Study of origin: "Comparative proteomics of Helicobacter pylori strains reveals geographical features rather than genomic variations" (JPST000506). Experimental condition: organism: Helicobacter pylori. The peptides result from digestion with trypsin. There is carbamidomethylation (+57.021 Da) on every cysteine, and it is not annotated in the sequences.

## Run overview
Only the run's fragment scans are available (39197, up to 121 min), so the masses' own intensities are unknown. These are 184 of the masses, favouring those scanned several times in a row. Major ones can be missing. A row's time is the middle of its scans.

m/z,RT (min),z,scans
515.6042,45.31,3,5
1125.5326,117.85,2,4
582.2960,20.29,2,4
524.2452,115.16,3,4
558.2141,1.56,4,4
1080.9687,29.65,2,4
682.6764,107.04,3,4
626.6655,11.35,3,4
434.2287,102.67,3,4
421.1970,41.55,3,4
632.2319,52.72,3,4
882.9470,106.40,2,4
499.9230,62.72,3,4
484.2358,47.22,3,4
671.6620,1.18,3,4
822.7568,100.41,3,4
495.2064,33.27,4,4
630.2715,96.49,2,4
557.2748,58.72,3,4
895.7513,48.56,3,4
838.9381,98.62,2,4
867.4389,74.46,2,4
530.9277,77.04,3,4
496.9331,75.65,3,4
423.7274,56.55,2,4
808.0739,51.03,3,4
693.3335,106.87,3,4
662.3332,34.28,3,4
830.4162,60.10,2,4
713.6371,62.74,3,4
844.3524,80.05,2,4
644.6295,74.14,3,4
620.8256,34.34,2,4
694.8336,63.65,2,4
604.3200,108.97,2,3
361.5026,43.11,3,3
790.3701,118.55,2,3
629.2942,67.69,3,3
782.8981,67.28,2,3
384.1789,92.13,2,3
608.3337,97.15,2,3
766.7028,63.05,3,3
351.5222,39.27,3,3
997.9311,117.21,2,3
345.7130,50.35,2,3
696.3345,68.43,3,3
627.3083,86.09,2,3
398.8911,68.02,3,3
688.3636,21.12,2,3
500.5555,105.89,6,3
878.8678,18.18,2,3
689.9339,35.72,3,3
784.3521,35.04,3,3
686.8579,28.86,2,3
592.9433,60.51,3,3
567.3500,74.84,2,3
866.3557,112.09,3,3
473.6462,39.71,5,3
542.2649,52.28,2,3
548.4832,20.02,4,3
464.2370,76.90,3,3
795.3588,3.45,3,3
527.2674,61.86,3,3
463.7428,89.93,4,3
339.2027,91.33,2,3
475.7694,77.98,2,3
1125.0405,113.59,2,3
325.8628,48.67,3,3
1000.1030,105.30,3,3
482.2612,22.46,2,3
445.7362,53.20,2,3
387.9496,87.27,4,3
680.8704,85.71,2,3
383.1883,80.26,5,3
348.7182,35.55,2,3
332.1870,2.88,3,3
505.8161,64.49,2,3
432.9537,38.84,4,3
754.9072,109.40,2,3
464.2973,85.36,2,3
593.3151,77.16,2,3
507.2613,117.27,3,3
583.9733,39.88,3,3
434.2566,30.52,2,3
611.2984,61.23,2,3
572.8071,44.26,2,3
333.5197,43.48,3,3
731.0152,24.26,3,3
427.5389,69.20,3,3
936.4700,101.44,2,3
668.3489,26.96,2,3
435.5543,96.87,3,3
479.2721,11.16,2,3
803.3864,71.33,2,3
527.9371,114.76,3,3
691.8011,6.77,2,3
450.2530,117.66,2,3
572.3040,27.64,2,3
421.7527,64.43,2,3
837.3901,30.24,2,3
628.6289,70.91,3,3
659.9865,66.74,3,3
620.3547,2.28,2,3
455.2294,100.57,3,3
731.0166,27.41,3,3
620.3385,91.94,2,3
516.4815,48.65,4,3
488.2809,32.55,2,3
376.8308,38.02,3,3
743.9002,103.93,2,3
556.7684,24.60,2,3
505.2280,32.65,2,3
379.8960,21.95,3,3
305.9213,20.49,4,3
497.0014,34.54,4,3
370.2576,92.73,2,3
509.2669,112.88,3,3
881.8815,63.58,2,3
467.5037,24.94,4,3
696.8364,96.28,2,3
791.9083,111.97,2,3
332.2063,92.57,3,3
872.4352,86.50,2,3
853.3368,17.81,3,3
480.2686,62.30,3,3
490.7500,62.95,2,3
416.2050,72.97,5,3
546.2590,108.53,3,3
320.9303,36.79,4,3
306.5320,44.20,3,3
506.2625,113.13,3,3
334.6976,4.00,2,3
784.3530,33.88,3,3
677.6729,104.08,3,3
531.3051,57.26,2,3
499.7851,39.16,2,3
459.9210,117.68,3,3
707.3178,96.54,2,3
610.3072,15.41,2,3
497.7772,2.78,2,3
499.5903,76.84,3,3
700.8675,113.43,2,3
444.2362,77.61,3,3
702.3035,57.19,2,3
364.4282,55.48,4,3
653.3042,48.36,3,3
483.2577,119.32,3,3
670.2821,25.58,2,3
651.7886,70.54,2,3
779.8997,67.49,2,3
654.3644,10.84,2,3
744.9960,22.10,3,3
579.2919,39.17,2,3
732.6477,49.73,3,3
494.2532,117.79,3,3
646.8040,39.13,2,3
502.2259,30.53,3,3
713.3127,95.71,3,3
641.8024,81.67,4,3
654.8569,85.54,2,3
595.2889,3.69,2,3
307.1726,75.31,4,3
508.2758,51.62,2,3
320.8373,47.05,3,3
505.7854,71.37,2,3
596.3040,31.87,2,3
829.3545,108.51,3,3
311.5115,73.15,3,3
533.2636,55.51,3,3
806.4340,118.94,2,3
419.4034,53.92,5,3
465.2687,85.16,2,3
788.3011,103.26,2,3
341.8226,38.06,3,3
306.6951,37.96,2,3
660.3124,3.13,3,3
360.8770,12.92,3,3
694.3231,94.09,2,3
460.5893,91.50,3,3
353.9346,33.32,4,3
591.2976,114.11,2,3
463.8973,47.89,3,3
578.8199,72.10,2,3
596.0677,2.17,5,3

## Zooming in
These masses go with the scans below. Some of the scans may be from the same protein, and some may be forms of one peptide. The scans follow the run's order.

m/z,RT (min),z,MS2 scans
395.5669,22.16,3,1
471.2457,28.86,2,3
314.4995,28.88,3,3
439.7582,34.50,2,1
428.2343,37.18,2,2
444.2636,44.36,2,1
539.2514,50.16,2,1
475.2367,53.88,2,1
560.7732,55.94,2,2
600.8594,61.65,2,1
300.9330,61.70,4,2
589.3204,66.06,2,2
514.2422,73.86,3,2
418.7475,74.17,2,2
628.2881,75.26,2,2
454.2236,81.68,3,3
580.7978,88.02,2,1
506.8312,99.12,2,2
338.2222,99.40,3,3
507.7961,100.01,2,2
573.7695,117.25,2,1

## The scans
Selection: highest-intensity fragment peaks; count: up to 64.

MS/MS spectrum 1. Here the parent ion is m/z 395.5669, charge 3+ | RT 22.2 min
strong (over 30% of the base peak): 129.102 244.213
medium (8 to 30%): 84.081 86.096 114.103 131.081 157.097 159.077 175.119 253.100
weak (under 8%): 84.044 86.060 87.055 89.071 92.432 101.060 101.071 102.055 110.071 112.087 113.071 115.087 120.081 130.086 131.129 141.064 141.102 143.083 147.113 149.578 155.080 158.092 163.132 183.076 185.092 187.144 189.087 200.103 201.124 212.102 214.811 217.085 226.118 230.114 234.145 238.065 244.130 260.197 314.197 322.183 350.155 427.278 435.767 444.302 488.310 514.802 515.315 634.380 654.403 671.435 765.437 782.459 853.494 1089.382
Assignment: GVSAAQGGIIRR
Probability correct: 90%
Annotated peaks:
imm(Q-NH3)	84.044
imm(L/I)	86.096
imm(Q)	101.071
imm(R-NH3)	112.087
internal AA-CO	115.087
a2	129.102
internal SA-CO	131.081
internal SA-H2O	141.064
internal AA	143.083
b2	157.097
y1-NH3	158.092
internal SA	159.077
y1	175.119
internal AQ	200.103
internal SAA-H2O	212.102
b3-H2O	226.118
internal SAA	230.114
b3	244.130
y2-NH3	314.197
y3-NH3	427.278
y8(2+)	435.767
y3	444.302
y10(2+)	514.802
y6-NH3	654.403
y6	671.435
y7-NH3	782.459
y8-NH3	853.494

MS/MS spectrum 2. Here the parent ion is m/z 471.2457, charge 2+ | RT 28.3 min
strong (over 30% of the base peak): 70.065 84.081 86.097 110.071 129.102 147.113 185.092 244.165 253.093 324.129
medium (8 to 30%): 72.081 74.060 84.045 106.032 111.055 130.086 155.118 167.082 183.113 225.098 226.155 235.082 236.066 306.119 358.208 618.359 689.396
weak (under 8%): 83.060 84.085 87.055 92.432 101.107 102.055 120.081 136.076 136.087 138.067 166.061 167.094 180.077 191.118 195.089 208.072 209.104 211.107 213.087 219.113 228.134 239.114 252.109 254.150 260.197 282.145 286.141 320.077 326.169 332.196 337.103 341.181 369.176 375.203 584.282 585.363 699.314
Assignment: DHAFLNPK
Probability correct: 99%
Annotated peaks:
imm(P)	70.065
imm(K-NH3)	84.081
imm(L/I)	86.097
imm(N)	87.055
imm(K)	101.107
imm(H)	110.071
imm(F)	120.081
y1-H2O	129.102
y1-NH3	130.086
y1	147.113
internal AF-CO	191.118
internal HA	209.104
internal AF	219.113
a2	225.098
y2-H2O	226.155
internal LN	228.134
b2-H2O	235.082
y2	244.165
b2	253.093
b3-H2O	306.119
b3	324.129
internal AFL	332.196
y3-NH3	341.181
y3	358.208
internal FLN	375.203
b5	584.282
y5	618.359
y6	689.396

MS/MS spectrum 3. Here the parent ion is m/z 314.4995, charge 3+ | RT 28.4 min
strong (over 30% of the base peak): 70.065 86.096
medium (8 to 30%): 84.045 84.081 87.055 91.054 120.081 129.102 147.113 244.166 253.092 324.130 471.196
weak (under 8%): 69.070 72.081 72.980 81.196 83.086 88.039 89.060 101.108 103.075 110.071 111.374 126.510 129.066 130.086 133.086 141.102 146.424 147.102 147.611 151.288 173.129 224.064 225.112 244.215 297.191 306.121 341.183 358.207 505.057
Same neutral mass as scan 2, in a different charge state and at about the same time. Recurring here: scan 2's b2, b3, y1, y2 and y3.
Assignment: DHAFLNPK
Probability correct: 99%
Annotated peaks:
imm(P)	70.065
imm(K-NH3)	84.081
imm(L/I)	86.096
imm(N)	87.055
a1	88.039
imm(K)	101.108
imm(H)	110.071
imm(F)	120.081
y1-H2O	129.102
y1-NH3	130.086
y1	147.113
y2	244.166
b2	253.092
b3-H2O	306.121
b3	324.130
y3-NH3	341.183
y3	358.207
b4	471.196

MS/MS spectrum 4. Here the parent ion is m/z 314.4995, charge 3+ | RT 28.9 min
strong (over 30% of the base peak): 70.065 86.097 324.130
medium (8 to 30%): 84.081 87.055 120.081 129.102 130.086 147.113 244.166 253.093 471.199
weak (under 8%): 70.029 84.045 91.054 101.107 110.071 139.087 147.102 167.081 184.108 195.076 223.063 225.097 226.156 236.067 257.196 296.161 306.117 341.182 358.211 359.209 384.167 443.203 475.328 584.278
Same precursor as scan 3. Shared peaks include scan 3's b2, b3, b4, y1, y2 and y3.
Assignment: DHAFLNPK
Probability correct: 99%
Annotated peaks:
imm(P)	70.065
imm(K-NH3)	84.081
imm(L/I)	86.097
imm(N)	87.055
imm(K)	101.107
imm(H)	110.071
imm(F)	120.081
y1-H2O	129.102
y1-NH3	130.086
y1	147.113
a2	225.097
y2-H2O	226.156
y2	244.166
b2	253.093
b3-H2O	306.117
b3	324.130
y3-NH3	341.182
y3	358.211
a4	443.203
b4	471.199
b5	584.278

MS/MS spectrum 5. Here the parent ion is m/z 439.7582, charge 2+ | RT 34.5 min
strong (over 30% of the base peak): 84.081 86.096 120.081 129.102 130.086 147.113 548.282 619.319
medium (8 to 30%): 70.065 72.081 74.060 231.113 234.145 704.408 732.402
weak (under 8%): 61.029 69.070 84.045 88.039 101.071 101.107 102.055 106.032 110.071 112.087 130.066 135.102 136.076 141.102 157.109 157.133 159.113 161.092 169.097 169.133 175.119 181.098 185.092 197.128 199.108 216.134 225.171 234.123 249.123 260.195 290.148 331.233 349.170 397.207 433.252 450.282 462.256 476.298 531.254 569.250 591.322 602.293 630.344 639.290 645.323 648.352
Assignment: RLYDAIK
Probability correct: 95%
Annotated peaks:
imm(K-NH3)	84.081
imm(L/I)	86.096
imm(D)	88.039
imm(K)	101.107
imm(R-NH3)	112.087
y1-H2O	129.102
y1-NH3	130.086
imm(Y)	136.076
y1	147.113
y2	260.195
y3	331.233
b3	433.252
b4-NH3	531.254
b4	548.282
a5	591.322
b5-NH3	602.293
b5	619.319
a6	704.408
b6	732.402

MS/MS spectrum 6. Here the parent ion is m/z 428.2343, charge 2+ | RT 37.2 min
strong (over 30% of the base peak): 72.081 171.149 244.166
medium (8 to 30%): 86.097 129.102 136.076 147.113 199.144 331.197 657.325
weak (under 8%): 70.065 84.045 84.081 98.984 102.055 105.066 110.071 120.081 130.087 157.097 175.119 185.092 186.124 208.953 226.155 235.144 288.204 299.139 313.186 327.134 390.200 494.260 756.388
Assignment: VVYYSPK
Probability correct: 99%
Annotated peaks:
imm(P)	70.065
imm(V)	72.081
imm(K-NH3)	84.081
y1-H2O	129.102
y1-NH3	130.087
imm(Y)	136.076
y1	147.113
internal SP-CO	157.097
a2	171.149
internal SP	185.092
b2	199.144
y2-H2O	226.155
y2	244.166
internal YY-CO	299.139
y3-H2O	313.186
internal YY	327.134
y3	331.197
y4	494.260
y5	657.325
y6	756.388

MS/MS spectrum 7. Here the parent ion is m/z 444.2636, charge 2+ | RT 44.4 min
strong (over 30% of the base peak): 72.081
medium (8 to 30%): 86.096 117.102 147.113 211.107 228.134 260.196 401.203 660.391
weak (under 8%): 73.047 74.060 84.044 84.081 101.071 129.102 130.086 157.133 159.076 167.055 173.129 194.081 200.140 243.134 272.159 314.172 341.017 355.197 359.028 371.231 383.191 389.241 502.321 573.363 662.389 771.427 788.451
Assignment: VQSAIEIK
Probability correct: 99%
Annotated peaks:
imm(V)	72.081
imm(E-H2O)	84.044
imm(K-NH3)	84.081
imm(L/I)	86.096
imm(Q)	101.071
y1-H2O	129.102
y1-NH3	130.086
y1	147.113
internal SA	159.076
a2	200.140
b2-NH3	211.107
b2	228.134
internal IE	243.134
y2	260.196
internal SAI	272.159
internal AIE	314.172
y3-H2O	371.231
y3	389.241
internal SAIE	401.203
y4	502.321
y5	573.363
y6	660.391
y7-NH3	771.427
y7	788.451

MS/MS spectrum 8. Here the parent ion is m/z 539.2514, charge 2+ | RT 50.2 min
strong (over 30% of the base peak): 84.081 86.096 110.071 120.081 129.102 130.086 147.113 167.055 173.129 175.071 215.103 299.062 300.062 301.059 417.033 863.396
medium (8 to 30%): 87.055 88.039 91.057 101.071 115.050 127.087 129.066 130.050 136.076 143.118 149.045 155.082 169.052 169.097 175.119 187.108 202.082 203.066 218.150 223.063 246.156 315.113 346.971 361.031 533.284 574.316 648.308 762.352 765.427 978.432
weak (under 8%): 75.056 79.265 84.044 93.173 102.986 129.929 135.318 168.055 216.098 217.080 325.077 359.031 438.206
Assignment: VDTNDTWAR
Probability correct: 90%
Annotated peaks:
imm(N)	87.055
imm(D)	88.039
y1	175.119
a2	187.108
b2	215.103
y2	246.156
y4	533.284
y5	648.308
y6	762.352
y7	863.396
y8	978.432

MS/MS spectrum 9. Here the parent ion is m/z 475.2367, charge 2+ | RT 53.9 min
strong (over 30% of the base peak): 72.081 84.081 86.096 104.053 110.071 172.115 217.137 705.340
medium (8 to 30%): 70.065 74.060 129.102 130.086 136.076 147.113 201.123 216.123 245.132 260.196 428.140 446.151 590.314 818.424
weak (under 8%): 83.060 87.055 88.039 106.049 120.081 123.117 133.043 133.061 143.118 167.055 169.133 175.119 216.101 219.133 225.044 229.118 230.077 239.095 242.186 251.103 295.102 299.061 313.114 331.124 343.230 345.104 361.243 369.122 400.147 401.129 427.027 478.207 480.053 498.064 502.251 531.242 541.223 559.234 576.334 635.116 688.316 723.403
Assignment: MLDDNTLK
Probability correct: 99%
Annotated peaks:
imm(T)	74.060
imm(K-NH3)	84.081
imm(L/I)	86.096
imm(N)	87.055
imm(D)	88.039
imm(M)	104.053
y1-H2O	129.102
y1-NH3	130.086
y1	147.113
internal LD-CO	201.123
a2	217.137
internal LD	229.118
internal DN	230.077
y2-H2O	242.186
b2	245.132
y2	260.196
internal DNT-H2O	313.114
internal DNT	331.124
y3-H2O	343.230
internal DDN	345.104
y3	361.243
internal DDNT	446.151
y5	590.314
y6-NH3	688.316
y6	705.340
y7	818.424

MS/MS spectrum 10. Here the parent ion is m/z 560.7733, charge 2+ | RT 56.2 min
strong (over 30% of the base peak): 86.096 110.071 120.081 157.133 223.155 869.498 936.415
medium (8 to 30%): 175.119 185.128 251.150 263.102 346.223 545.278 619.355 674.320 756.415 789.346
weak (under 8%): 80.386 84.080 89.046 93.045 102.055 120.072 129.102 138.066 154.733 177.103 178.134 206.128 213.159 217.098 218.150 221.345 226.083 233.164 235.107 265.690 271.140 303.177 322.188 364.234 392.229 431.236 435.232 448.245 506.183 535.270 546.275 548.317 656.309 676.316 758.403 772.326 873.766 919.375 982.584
Assignment: AIFDENQQR
Probability correct: 99%
Annotated peaks:
imm(L/I)	86.096
imm(E)	102.055
imm(F)	120.081
a2	157.133
y1	175.119
b2	185.128
internal FD-CO	235.107
internal FD	263.102
y2	303.177
y3	431.236
y4	545.278
y5-H2O	656.309
y5	674.320
y6-NH3	772.326
y6	789.346
y7	936.415

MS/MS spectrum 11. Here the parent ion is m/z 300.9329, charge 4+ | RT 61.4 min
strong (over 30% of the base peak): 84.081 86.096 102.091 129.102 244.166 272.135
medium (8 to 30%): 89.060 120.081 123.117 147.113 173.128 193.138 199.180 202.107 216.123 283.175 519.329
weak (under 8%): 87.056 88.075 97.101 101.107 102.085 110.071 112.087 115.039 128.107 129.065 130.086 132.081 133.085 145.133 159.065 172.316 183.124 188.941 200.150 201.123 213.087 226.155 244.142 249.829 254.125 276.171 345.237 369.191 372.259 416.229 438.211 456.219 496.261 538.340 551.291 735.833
Assignment: RDPSIIFKPK
Probability correct: 99%
Annotated peaks:
imm(K-NH3)	84.081
imm(L/I)	86.096
imm(K)	101.107
imm(R-NH3)	112.087
imm(F)	120.081
y1-H2O	129.102
y1-NH3	130.086
y1	147.113
internal SI-CO	173.128
internal SI	201.123
internal DP	213.087
y2-H2O	226.155
a2	244.142
y2	244.166
b2-H2O	254.125
b2	272.135
internal FK	276.171
b3	369.191
y3	372.259
b4-H2O	438.211
b4	456.219
y4	519.329
b5-H2O	551.291

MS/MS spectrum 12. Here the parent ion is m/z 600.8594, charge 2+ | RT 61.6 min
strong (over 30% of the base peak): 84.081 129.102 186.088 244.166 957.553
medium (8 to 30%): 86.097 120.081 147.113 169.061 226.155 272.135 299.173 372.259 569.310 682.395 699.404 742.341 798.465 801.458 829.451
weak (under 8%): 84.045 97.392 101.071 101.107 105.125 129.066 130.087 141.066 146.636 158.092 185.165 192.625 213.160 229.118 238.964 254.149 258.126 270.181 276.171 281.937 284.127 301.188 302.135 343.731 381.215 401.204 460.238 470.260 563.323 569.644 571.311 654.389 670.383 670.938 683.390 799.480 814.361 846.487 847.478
Same neutral mass as scan 11, at another charge and at about the same time. The peaks in common include scan 11's b2, y1, y2 and y3.
Assignment: RDPSIIFKPK
Probability correct: 99%
Annotated peaks:
imm(K-NH3)	84.081
imm(L/I)	86.097
imm(K)	101.107
imm(F)	120.081
y1-H2O	129.102
y1-NH3	130.087
y1	147.113
y2-H2O	226.155
y2	244.166
b2	272.135
y3	372.259
b5	569.310
b6	682.395
a7	801.458
b7	829.451
b8	957.553

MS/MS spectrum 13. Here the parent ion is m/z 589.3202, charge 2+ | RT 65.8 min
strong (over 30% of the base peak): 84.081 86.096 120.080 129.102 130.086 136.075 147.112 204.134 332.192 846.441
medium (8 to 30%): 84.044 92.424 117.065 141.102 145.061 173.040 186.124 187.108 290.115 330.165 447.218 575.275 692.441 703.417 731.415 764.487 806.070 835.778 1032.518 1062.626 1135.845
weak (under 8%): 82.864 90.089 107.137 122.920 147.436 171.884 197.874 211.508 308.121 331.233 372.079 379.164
Assignment: RYGLIGAN(+0.98)GAGK
Probability correct: 85%
Annotated peaks:
imm(K-NH3)	84.081
imm(L/I)	86.096
y1-H2O	129.102
y1-NH3	130.086
imm(Y)	136.075
y1	147.112
y2-H2O	186.124
y2-NH3	187.108
y2	204.134
y4	332.192
y5	447.218
y7	575.275
a7	703.417
b7	731.415
b8	846.441

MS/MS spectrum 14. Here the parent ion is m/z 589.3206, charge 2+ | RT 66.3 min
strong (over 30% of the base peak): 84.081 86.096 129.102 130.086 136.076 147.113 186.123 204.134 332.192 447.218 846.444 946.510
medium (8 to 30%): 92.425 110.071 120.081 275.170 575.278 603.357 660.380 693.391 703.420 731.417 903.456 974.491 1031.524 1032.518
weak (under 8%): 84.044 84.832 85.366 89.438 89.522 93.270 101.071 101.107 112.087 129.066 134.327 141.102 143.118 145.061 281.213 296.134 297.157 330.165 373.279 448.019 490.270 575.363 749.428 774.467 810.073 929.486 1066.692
Same precursor as scan 13. Shared peaks include scan 13's b7, b8, y1, y2, y4, y5 and y7.
Assignment: RYGLIGAN(+0.98)GAGK
Probability correct: 99%
Annotated peaks:
imm(K-NH3)	84.081
imm(L/I)	86.096
internal GA-CO	101.071
imm(K)	101.107
imm(R-NH3)	112.087
internal GA	129.066
y1-H2O	129.102
y1-NH3	130.086
imm(Y)	136.076
y1	147.113
y2-H2O	186.123
y2	204.134
y3	275.170
y4	332.192
y5	447.218
b4	490.270
y7	575.278
a5	575.363
b5	603.357
b6	660.380
a7	703.420
b7	731.417
b8	846.444
b9	903.456
a10	946.510
b10	974.491
b11	1031.524

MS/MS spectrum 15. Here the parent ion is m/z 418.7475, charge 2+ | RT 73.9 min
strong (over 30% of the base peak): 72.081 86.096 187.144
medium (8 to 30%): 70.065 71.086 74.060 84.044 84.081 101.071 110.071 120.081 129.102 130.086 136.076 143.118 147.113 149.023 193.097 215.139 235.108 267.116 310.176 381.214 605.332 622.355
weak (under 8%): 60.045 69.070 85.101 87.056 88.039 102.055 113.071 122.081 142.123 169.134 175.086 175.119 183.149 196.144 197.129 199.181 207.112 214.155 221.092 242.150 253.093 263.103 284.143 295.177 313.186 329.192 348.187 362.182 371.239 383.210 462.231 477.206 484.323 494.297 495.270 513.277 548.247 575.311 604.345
Assignment: TIQIAYK
Probability correct: 99%
Annotated peaks:
a1	74.060
imm(Q-NH3)	84.044
imm(K-NH3)	84.081
imm(L/I)	86.096
imm(Q)	101.071
y1-H2O	129.102
y1-NH3	130.086
imm(Y)	136.076
y1	147.113
a2	187.144
b2-H2O	197.129
internal AY-CO	207.112
internal IQ-CO	214.155
b2	215.139
internal AY	235.108
internal IQ	242.150
y2	310.176
internal QIA	313.186
y3	381.214
y4	494.297
y5-NH3	605.332
y5	622.355

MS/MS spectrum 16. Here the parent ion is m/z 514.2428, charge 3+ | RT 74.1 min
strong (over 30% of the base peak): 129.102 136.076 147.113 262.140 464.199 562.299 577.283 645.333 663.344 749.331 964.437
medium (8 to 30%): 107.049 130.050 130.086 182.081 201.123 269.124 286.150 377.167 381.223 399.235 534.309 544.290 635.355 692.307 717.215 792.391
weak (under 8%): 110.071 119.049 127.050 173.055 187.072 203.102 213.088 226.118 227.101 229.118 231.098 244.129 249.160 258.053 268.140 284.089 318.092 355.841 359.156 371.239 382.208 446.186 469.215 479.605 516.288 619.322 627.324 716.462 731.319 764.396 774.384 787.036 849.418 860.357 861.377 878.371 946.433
Assignment: ERLYTEGDLSDDK
Probability correct: 99%
Annotated peaks:
y1-H2O	129.102
y1-NH3	130.086
imm(Y)	136.076
y1	147.113
internal GD	173.055
internal EG	187.072
internal LS	201.123
internal TE-CO	203.102
internal TE-H2O	213.088
internal DL	229.118
internal TE	231.098
y2-H2O	244.129
y2	262.140
b2-H2O	268.140
b2-NH3	269.124
b2	286.150
internal SDD	318.092
y3-H2O	359.156
a3	371.239
y3	377.167
b3-H2O	381.223
b3-NH3	382.208
b3	399.235
y4-H2O	446.186
y4	464.199
b4-H2O	544.290
b4	562.299
y5	577.283
a5	635.355
b5-H2O	645.333
b5	663.344
y6	692.307
y7-H2O	731.319
y7	749.331
a6	764.396
b6-H2O	774.384
b6	792.391
b7	849.418
y8-H2O	860.357
y8	878.371
b8-H2O	946.433
b8	964.437

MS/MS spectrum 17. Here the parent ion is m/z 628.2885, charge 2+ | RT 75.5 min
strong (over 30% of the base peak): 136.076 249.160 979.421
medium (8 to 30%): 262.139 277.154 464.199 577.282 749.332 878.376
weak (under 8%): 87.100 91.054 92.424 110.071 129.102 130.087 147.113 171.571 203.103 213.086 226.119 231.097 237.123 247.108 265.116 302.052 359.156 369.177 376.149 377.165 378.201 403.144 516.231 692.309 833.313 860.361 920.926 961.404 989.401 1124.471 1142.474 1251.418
Compared with scan 16, the neutral mass is about 285.14 Da lighter. Shared peaks include that scan's y1, y2, y3, y4, y5, y6, y7 and y8. Moved by the same mass: scan 16's b4 to 277.154 (b2 here), b5 to 378.201 (b3 here).
Assignment: LYTEGDLSDDK
Probability correct: 99%
Annotated peaks:
y1-H2O	129.102
y1-NH3	130.087
imm(Y)	136.076
y1	147.113
internal TE-CO	203.103
internal TE-H2O	213.086
internal TE	231.097
internal YT-CO	237.123
internal YT-H2O	247.108
a2	249.160
y2	262.139
internal YT	265.116
b2	277.154
y3-H2O	359.156
y3	377.165
b3	378.201
internal TEGD	403.144
y4	464.199
y5	577.282
y6	692.309
y7	749.332
y8-H2O	860.361
y8	878.376
y9-H2O	961.404
y9	979.421
y10-H2O	1124.471
y10	1142.474

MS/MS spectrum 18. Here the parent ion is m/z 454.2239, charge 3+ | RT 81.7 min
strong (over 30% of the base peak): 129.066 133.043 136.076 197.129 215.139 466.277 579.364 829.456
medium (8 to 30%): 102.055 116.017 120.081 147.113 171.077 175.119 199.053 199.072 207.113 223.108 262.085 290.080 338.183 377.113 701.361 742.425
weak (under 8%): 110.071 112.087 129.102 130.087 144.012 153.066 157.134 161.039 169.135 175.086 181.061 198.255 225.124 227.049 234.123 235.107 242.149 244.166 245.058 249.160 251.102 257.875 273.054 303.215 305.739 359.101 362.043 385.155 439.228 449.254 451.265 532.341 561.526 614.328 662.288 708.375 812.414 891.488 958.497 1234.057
Assignment: EICESYIYRK
Probability correct: 99%
Annotated peaks:
a1	102.055
imm(R-NH3)	112.087
y1-H2O	129.102
y1-NH3	130.087
imm(C(cam))	133.043
imm(Y)	136.076
y1	147.113
a2	215.139
b2-H2O	225.124
y2	303.215
internal CES-H2O	359.101
internal CES	377.113
b3-H2O	385.155
y3-NH3	449.254
y3	466.277
y4	579.364
y5	742.425
y6	829.456
y7	958.497

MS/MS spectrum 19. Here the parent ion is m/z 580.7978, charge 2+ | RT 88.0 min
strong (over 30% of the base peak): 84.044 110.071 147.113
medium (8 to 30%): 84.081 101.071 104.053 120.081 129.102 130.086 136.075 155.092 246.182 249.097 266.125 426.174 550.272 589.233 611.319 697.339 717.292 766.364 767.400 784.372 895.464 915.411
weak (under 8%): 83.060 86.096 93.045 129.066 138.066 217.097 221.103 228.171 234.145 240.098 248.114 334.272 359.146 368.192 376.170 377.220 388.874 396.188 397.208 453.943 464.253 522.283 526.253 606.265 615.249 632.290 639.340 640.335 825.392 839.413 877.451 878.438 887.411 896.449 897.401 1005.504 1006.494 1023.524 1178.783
Assignment: HQQGVFSMVK
Probability correct: 99%
Annotated peaks:
imm(Q-NH3)	84.044
imm(K-NH3)	84.081
imm(Q)	101.071
imm(M)	104.053
imm(H)	110.071
imm(F)	120.081
y1-H2O	129.102
y1-NH3	130.086
y1	147.113
y2-H2O	228.171
y2	246.182
b2-H2O	248.114
b2-NH3	249.097
b2	266.125
b3-H2O	376.170
y3	377.220
y4	464.253
b5	550.272
y5	611.319
b6	697.339
b7-H2O	766.364
b7	784.372
y8-H2O	877.451
y8-NH3	878.438
a8	887.411
y8	895.464
b8-H2O	897.401
b8	915.411
y9-H2O	1005.504
y9-NH3	1006.494
y9	1023.524

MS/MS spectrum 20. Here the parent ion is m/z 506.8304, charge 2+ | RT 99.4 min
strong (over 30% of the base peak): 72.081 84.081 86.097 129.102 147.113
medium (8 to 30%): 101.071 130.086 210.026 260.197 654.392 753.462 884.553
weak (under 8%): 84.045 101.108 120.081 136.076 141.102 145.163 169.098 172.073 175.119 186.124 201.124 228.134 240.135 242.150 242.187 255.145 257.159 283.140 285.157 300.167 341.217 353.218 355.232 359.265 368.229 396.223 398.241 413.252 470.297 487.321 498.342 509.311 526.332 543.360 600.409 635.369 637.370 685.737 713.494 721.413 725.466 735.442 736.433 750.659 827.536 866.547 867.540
Assignment: KGNLLQVIK
Probability correct: 99%
Annotated peaks:
imm(V)	72.081
imm(Q-NH3)	84.045
imm(K-NH3)	84.081
imm(L/I)	86.097
imm(Q)	101.071
a1	101.108
y1-H2O	129.102
y1-NH3	130.086
y1	147.113
b2-NH3	169.098
internal GN	172.073
b2	186.124
internal NL	228.134
internal LQ	242.150
y2-H2O	242.187
y2	260.197
b3-NH3	283.140
internal GNL	285.157
b3	300.167
internal NLL	341.217
internal LLQ	355.232
y3	359.265
b7-H2O(2+)	368.229
b4-NH3	396.223
internal GNLL	398.241
b4	413.252
y4-NH3	470.297
y4	487.321
a5	498.342
b5-NH3	509.311
b5	526.332
y5	600.409
b6-NH3	637.370
b6	654.392
y6	713.494
a7	725.466
b7-NH3	736.433
b7	753.462
y7	827.536
b8	866.547
y8	884.553

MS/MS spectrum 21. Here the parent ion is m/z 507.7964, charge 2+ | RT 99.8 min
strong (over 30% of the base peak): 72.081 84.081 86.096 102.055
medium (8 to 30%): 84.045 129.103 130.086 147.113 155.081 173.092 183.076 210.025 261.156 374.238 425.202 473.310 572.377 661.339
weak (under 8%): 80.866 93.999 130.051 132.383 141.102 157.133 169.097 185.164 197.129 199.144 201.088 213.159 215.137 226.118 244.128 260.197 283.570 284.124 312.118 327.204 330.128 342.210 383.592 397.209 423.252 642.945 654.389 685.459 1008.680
Assignment: EAEIVVLNK
Probability correct: 99%
Annotated peaks:
imm(V)	72.081
imm(E-H2O)	84.045
imm(K-NH3)	84.081
imm(L/I)	86.096
a1	102.055
y1-H2O	129.103
y1-NH3	130.086
y1	147.113
a2	173.092
b2-H2O	183.076
internal IV-CO	185.164
internal VV	199.144
b2	201.088
internal IV	213.159
y2-NH3	244.128
y2	261.156
b3-H2O	312.118
internal VLN	327.204
b3	330.128
y3	374.238
b4-H2O	425.202
y4	473.310
y5	572.377
y6	685.459

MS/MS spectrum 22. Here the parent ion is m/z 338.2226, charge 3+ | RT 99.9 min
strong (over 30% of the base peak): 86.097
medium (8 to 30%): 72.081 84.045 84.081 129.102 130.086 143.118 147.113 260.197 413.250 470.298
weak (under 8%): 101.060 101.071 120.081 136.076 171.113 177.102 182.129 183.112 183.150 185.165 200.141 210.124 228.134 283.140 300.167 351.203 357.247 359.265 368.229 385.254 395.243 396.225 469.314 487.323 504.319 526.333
The same neutral mass as scan 20, at another charge. Shared peaks include that scan's b3, b4, b5, y1, y2, y3 and y4.
Assignment: KGNLLQVIK
Probability correct: 99%
Annotated peaks:
imm(V)	72.081
imm(Q-NH3)	84.045
imm(K-NH3)	84.081
imm(L/I)	86.097
imm(Q)	101.071
y1-H2O	129.102
y1-NH3	130.086
y1	147.113
internal NL-CO	200.141
internal NL	228.134
y2	260.197
b3-NH3	283.140
b3	300.167
y6(2+)	357.247
y3	359.265
b7-H2O(2+)	368.229
a4	385.254
b4-H2O	395.243
b4-NH3	396.225
b4	413.250
y4-H2O	469.314
y4-NH3	470.298
y4	487.323
b5	526.333

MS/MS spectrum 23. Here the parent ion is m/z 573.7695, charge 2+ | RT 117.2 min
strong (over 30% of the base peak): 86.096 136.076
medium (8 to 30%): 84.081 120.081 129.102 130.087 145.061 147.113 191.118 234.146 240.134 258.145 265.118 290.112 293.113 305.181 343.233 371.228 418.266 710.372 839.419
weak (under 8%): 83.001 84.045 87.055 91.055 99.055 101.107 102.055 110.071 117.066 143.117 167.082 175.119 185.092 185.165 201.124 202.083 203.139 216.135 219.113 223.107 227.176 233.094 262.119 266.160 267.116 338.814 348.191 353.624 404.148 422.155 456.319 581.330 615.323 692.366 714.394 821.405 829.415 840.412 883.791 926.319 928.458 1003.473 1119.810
Assignment: GSYEEYLASK
Probability correct: 99%
Annotated peaks:
imm(E-H2O)	84.045
imm(K-NH3)	84.081
imm(L/I)	86.096
imm(K)	101.107
imm(E)	102.055
a2	117.066
y1-H2O	129.102
y1-NH3	130.087
imm(Y)	136.076
b2	145.061
y1	147.113
y2-H2O	216.135
y2	234.146
internal YE-CO	265.118
b3-H2O	290.112
internal YE	293.113
y3	305.181
internal YLA	348.191
internal YEE-H2O	404.148
y4	418.266
internal YEE	422.155
y5	581.330
y6-H2O	692.366
y6	710.372
y7-H2O	821.405
y7	839.419

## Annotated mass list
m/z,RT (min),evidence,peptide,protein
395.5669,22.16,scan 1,GVSAAQGGIIRR,pyrH
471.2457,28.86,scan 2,DHAFLNPK,D-2-hydroxyacid dehydrogenase (A0AB74KMP9)
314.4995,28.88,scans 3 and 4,DHAFLNPK,D-2-hydroxyacid dehydrogenase (A0AB74KMP9)
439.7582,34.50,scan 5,RLYDAIK,Probable ATP-binding protein YbiT (A0AB36KGP9)
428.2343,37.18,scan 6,VVYYSPK,D-2-hydroxyacid dehydrogenase (A0AB74KMP9)
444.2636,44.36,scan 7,VQSAIEIK,pyrH
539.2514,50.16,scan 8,VDTNDTWAR,Agmatine deiminase (A0A7K1NZR9)
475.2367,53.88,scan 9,MLDDNTLK,Energy transducer TonB (A0A3N5DF83)
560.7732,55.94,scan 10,AIFDENQQR,Agmatine deiminase (A0A7K1NZR9)
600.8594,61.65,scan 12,RDPSIIFKPK,Probable ATP-binding protein YbiT (A0AB36KGP9)
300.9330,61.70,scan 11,RDPSIIFKPK,Probable ATP-binding protein YbiT (A0AB36KGP9)
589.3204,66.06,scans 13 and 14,RYGLIGAN(+0.98)GAGK,Probable ATP-binding protein YbiT (A0AB36KGP9)
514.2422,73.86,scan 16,ERLYTEGDLSDDK,Probable ATP-binding protein YbiT (A0AB36KGP9)
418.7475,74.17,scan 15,TIQIAYK,Energy transducer TonB (A0A3N5DF83)
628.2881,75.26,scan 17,LYTEGDLSDDK,Probable ATP-binding protein YbiT (A0AB36KGP9)
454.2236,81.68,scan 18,EICESYIYRK,pyrH
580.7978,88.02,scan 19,HQQGVFSMVK,pyrH
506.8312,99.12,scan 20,KGNLLQVIK,pyrH
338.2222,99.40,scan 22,KGNLLQVIK,pyrH
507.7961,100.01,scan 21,EAEIVVLNK,a variant or close relative of D-2-hydroxyacid dehydrogenase (A0AB74KMP9)
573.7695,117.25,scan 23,GSYEEYLASK,Probable ATP-binding protein YbiT (A0AB36KGP9)

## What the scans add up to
- Scans 1, 7, 18, 19, 20 and 22: 5 peptides of Uridylate kinase (pyrH, P56106). These scans cover residues 61-72, 103-120 and 222-240 of its 240 residues.
- Scans 2, 3, 4, 6 and 21: 3 peptides of D-2-hydroxyacid dehydrogenase (EGM89_02125, A0AB74KMP9) or of its close relatives.
- Scans 5, 11, 12, 13, 14, 16, 17 and 23: 6 peptides of Probable ATP-binding protein YbiT (B0X41_02660, A0AB36KGP9). These scans cover residues 29-40, 91-97, 100-112, 305-314 and 523-532 of its 533 residues.
- Scans 8 and 10: 2 peptides of Agmatine deiminase (F7218_03445, A0A7K1NZR9). These scans cover residues 75-83 and 259-267 of its 330 residues.
- Scans 9 and 15: 2 peptides of Energy transducer TonB (EGW01_04095, A0A3N5DF83). These scans cover residues 288-302 of its 324 residues.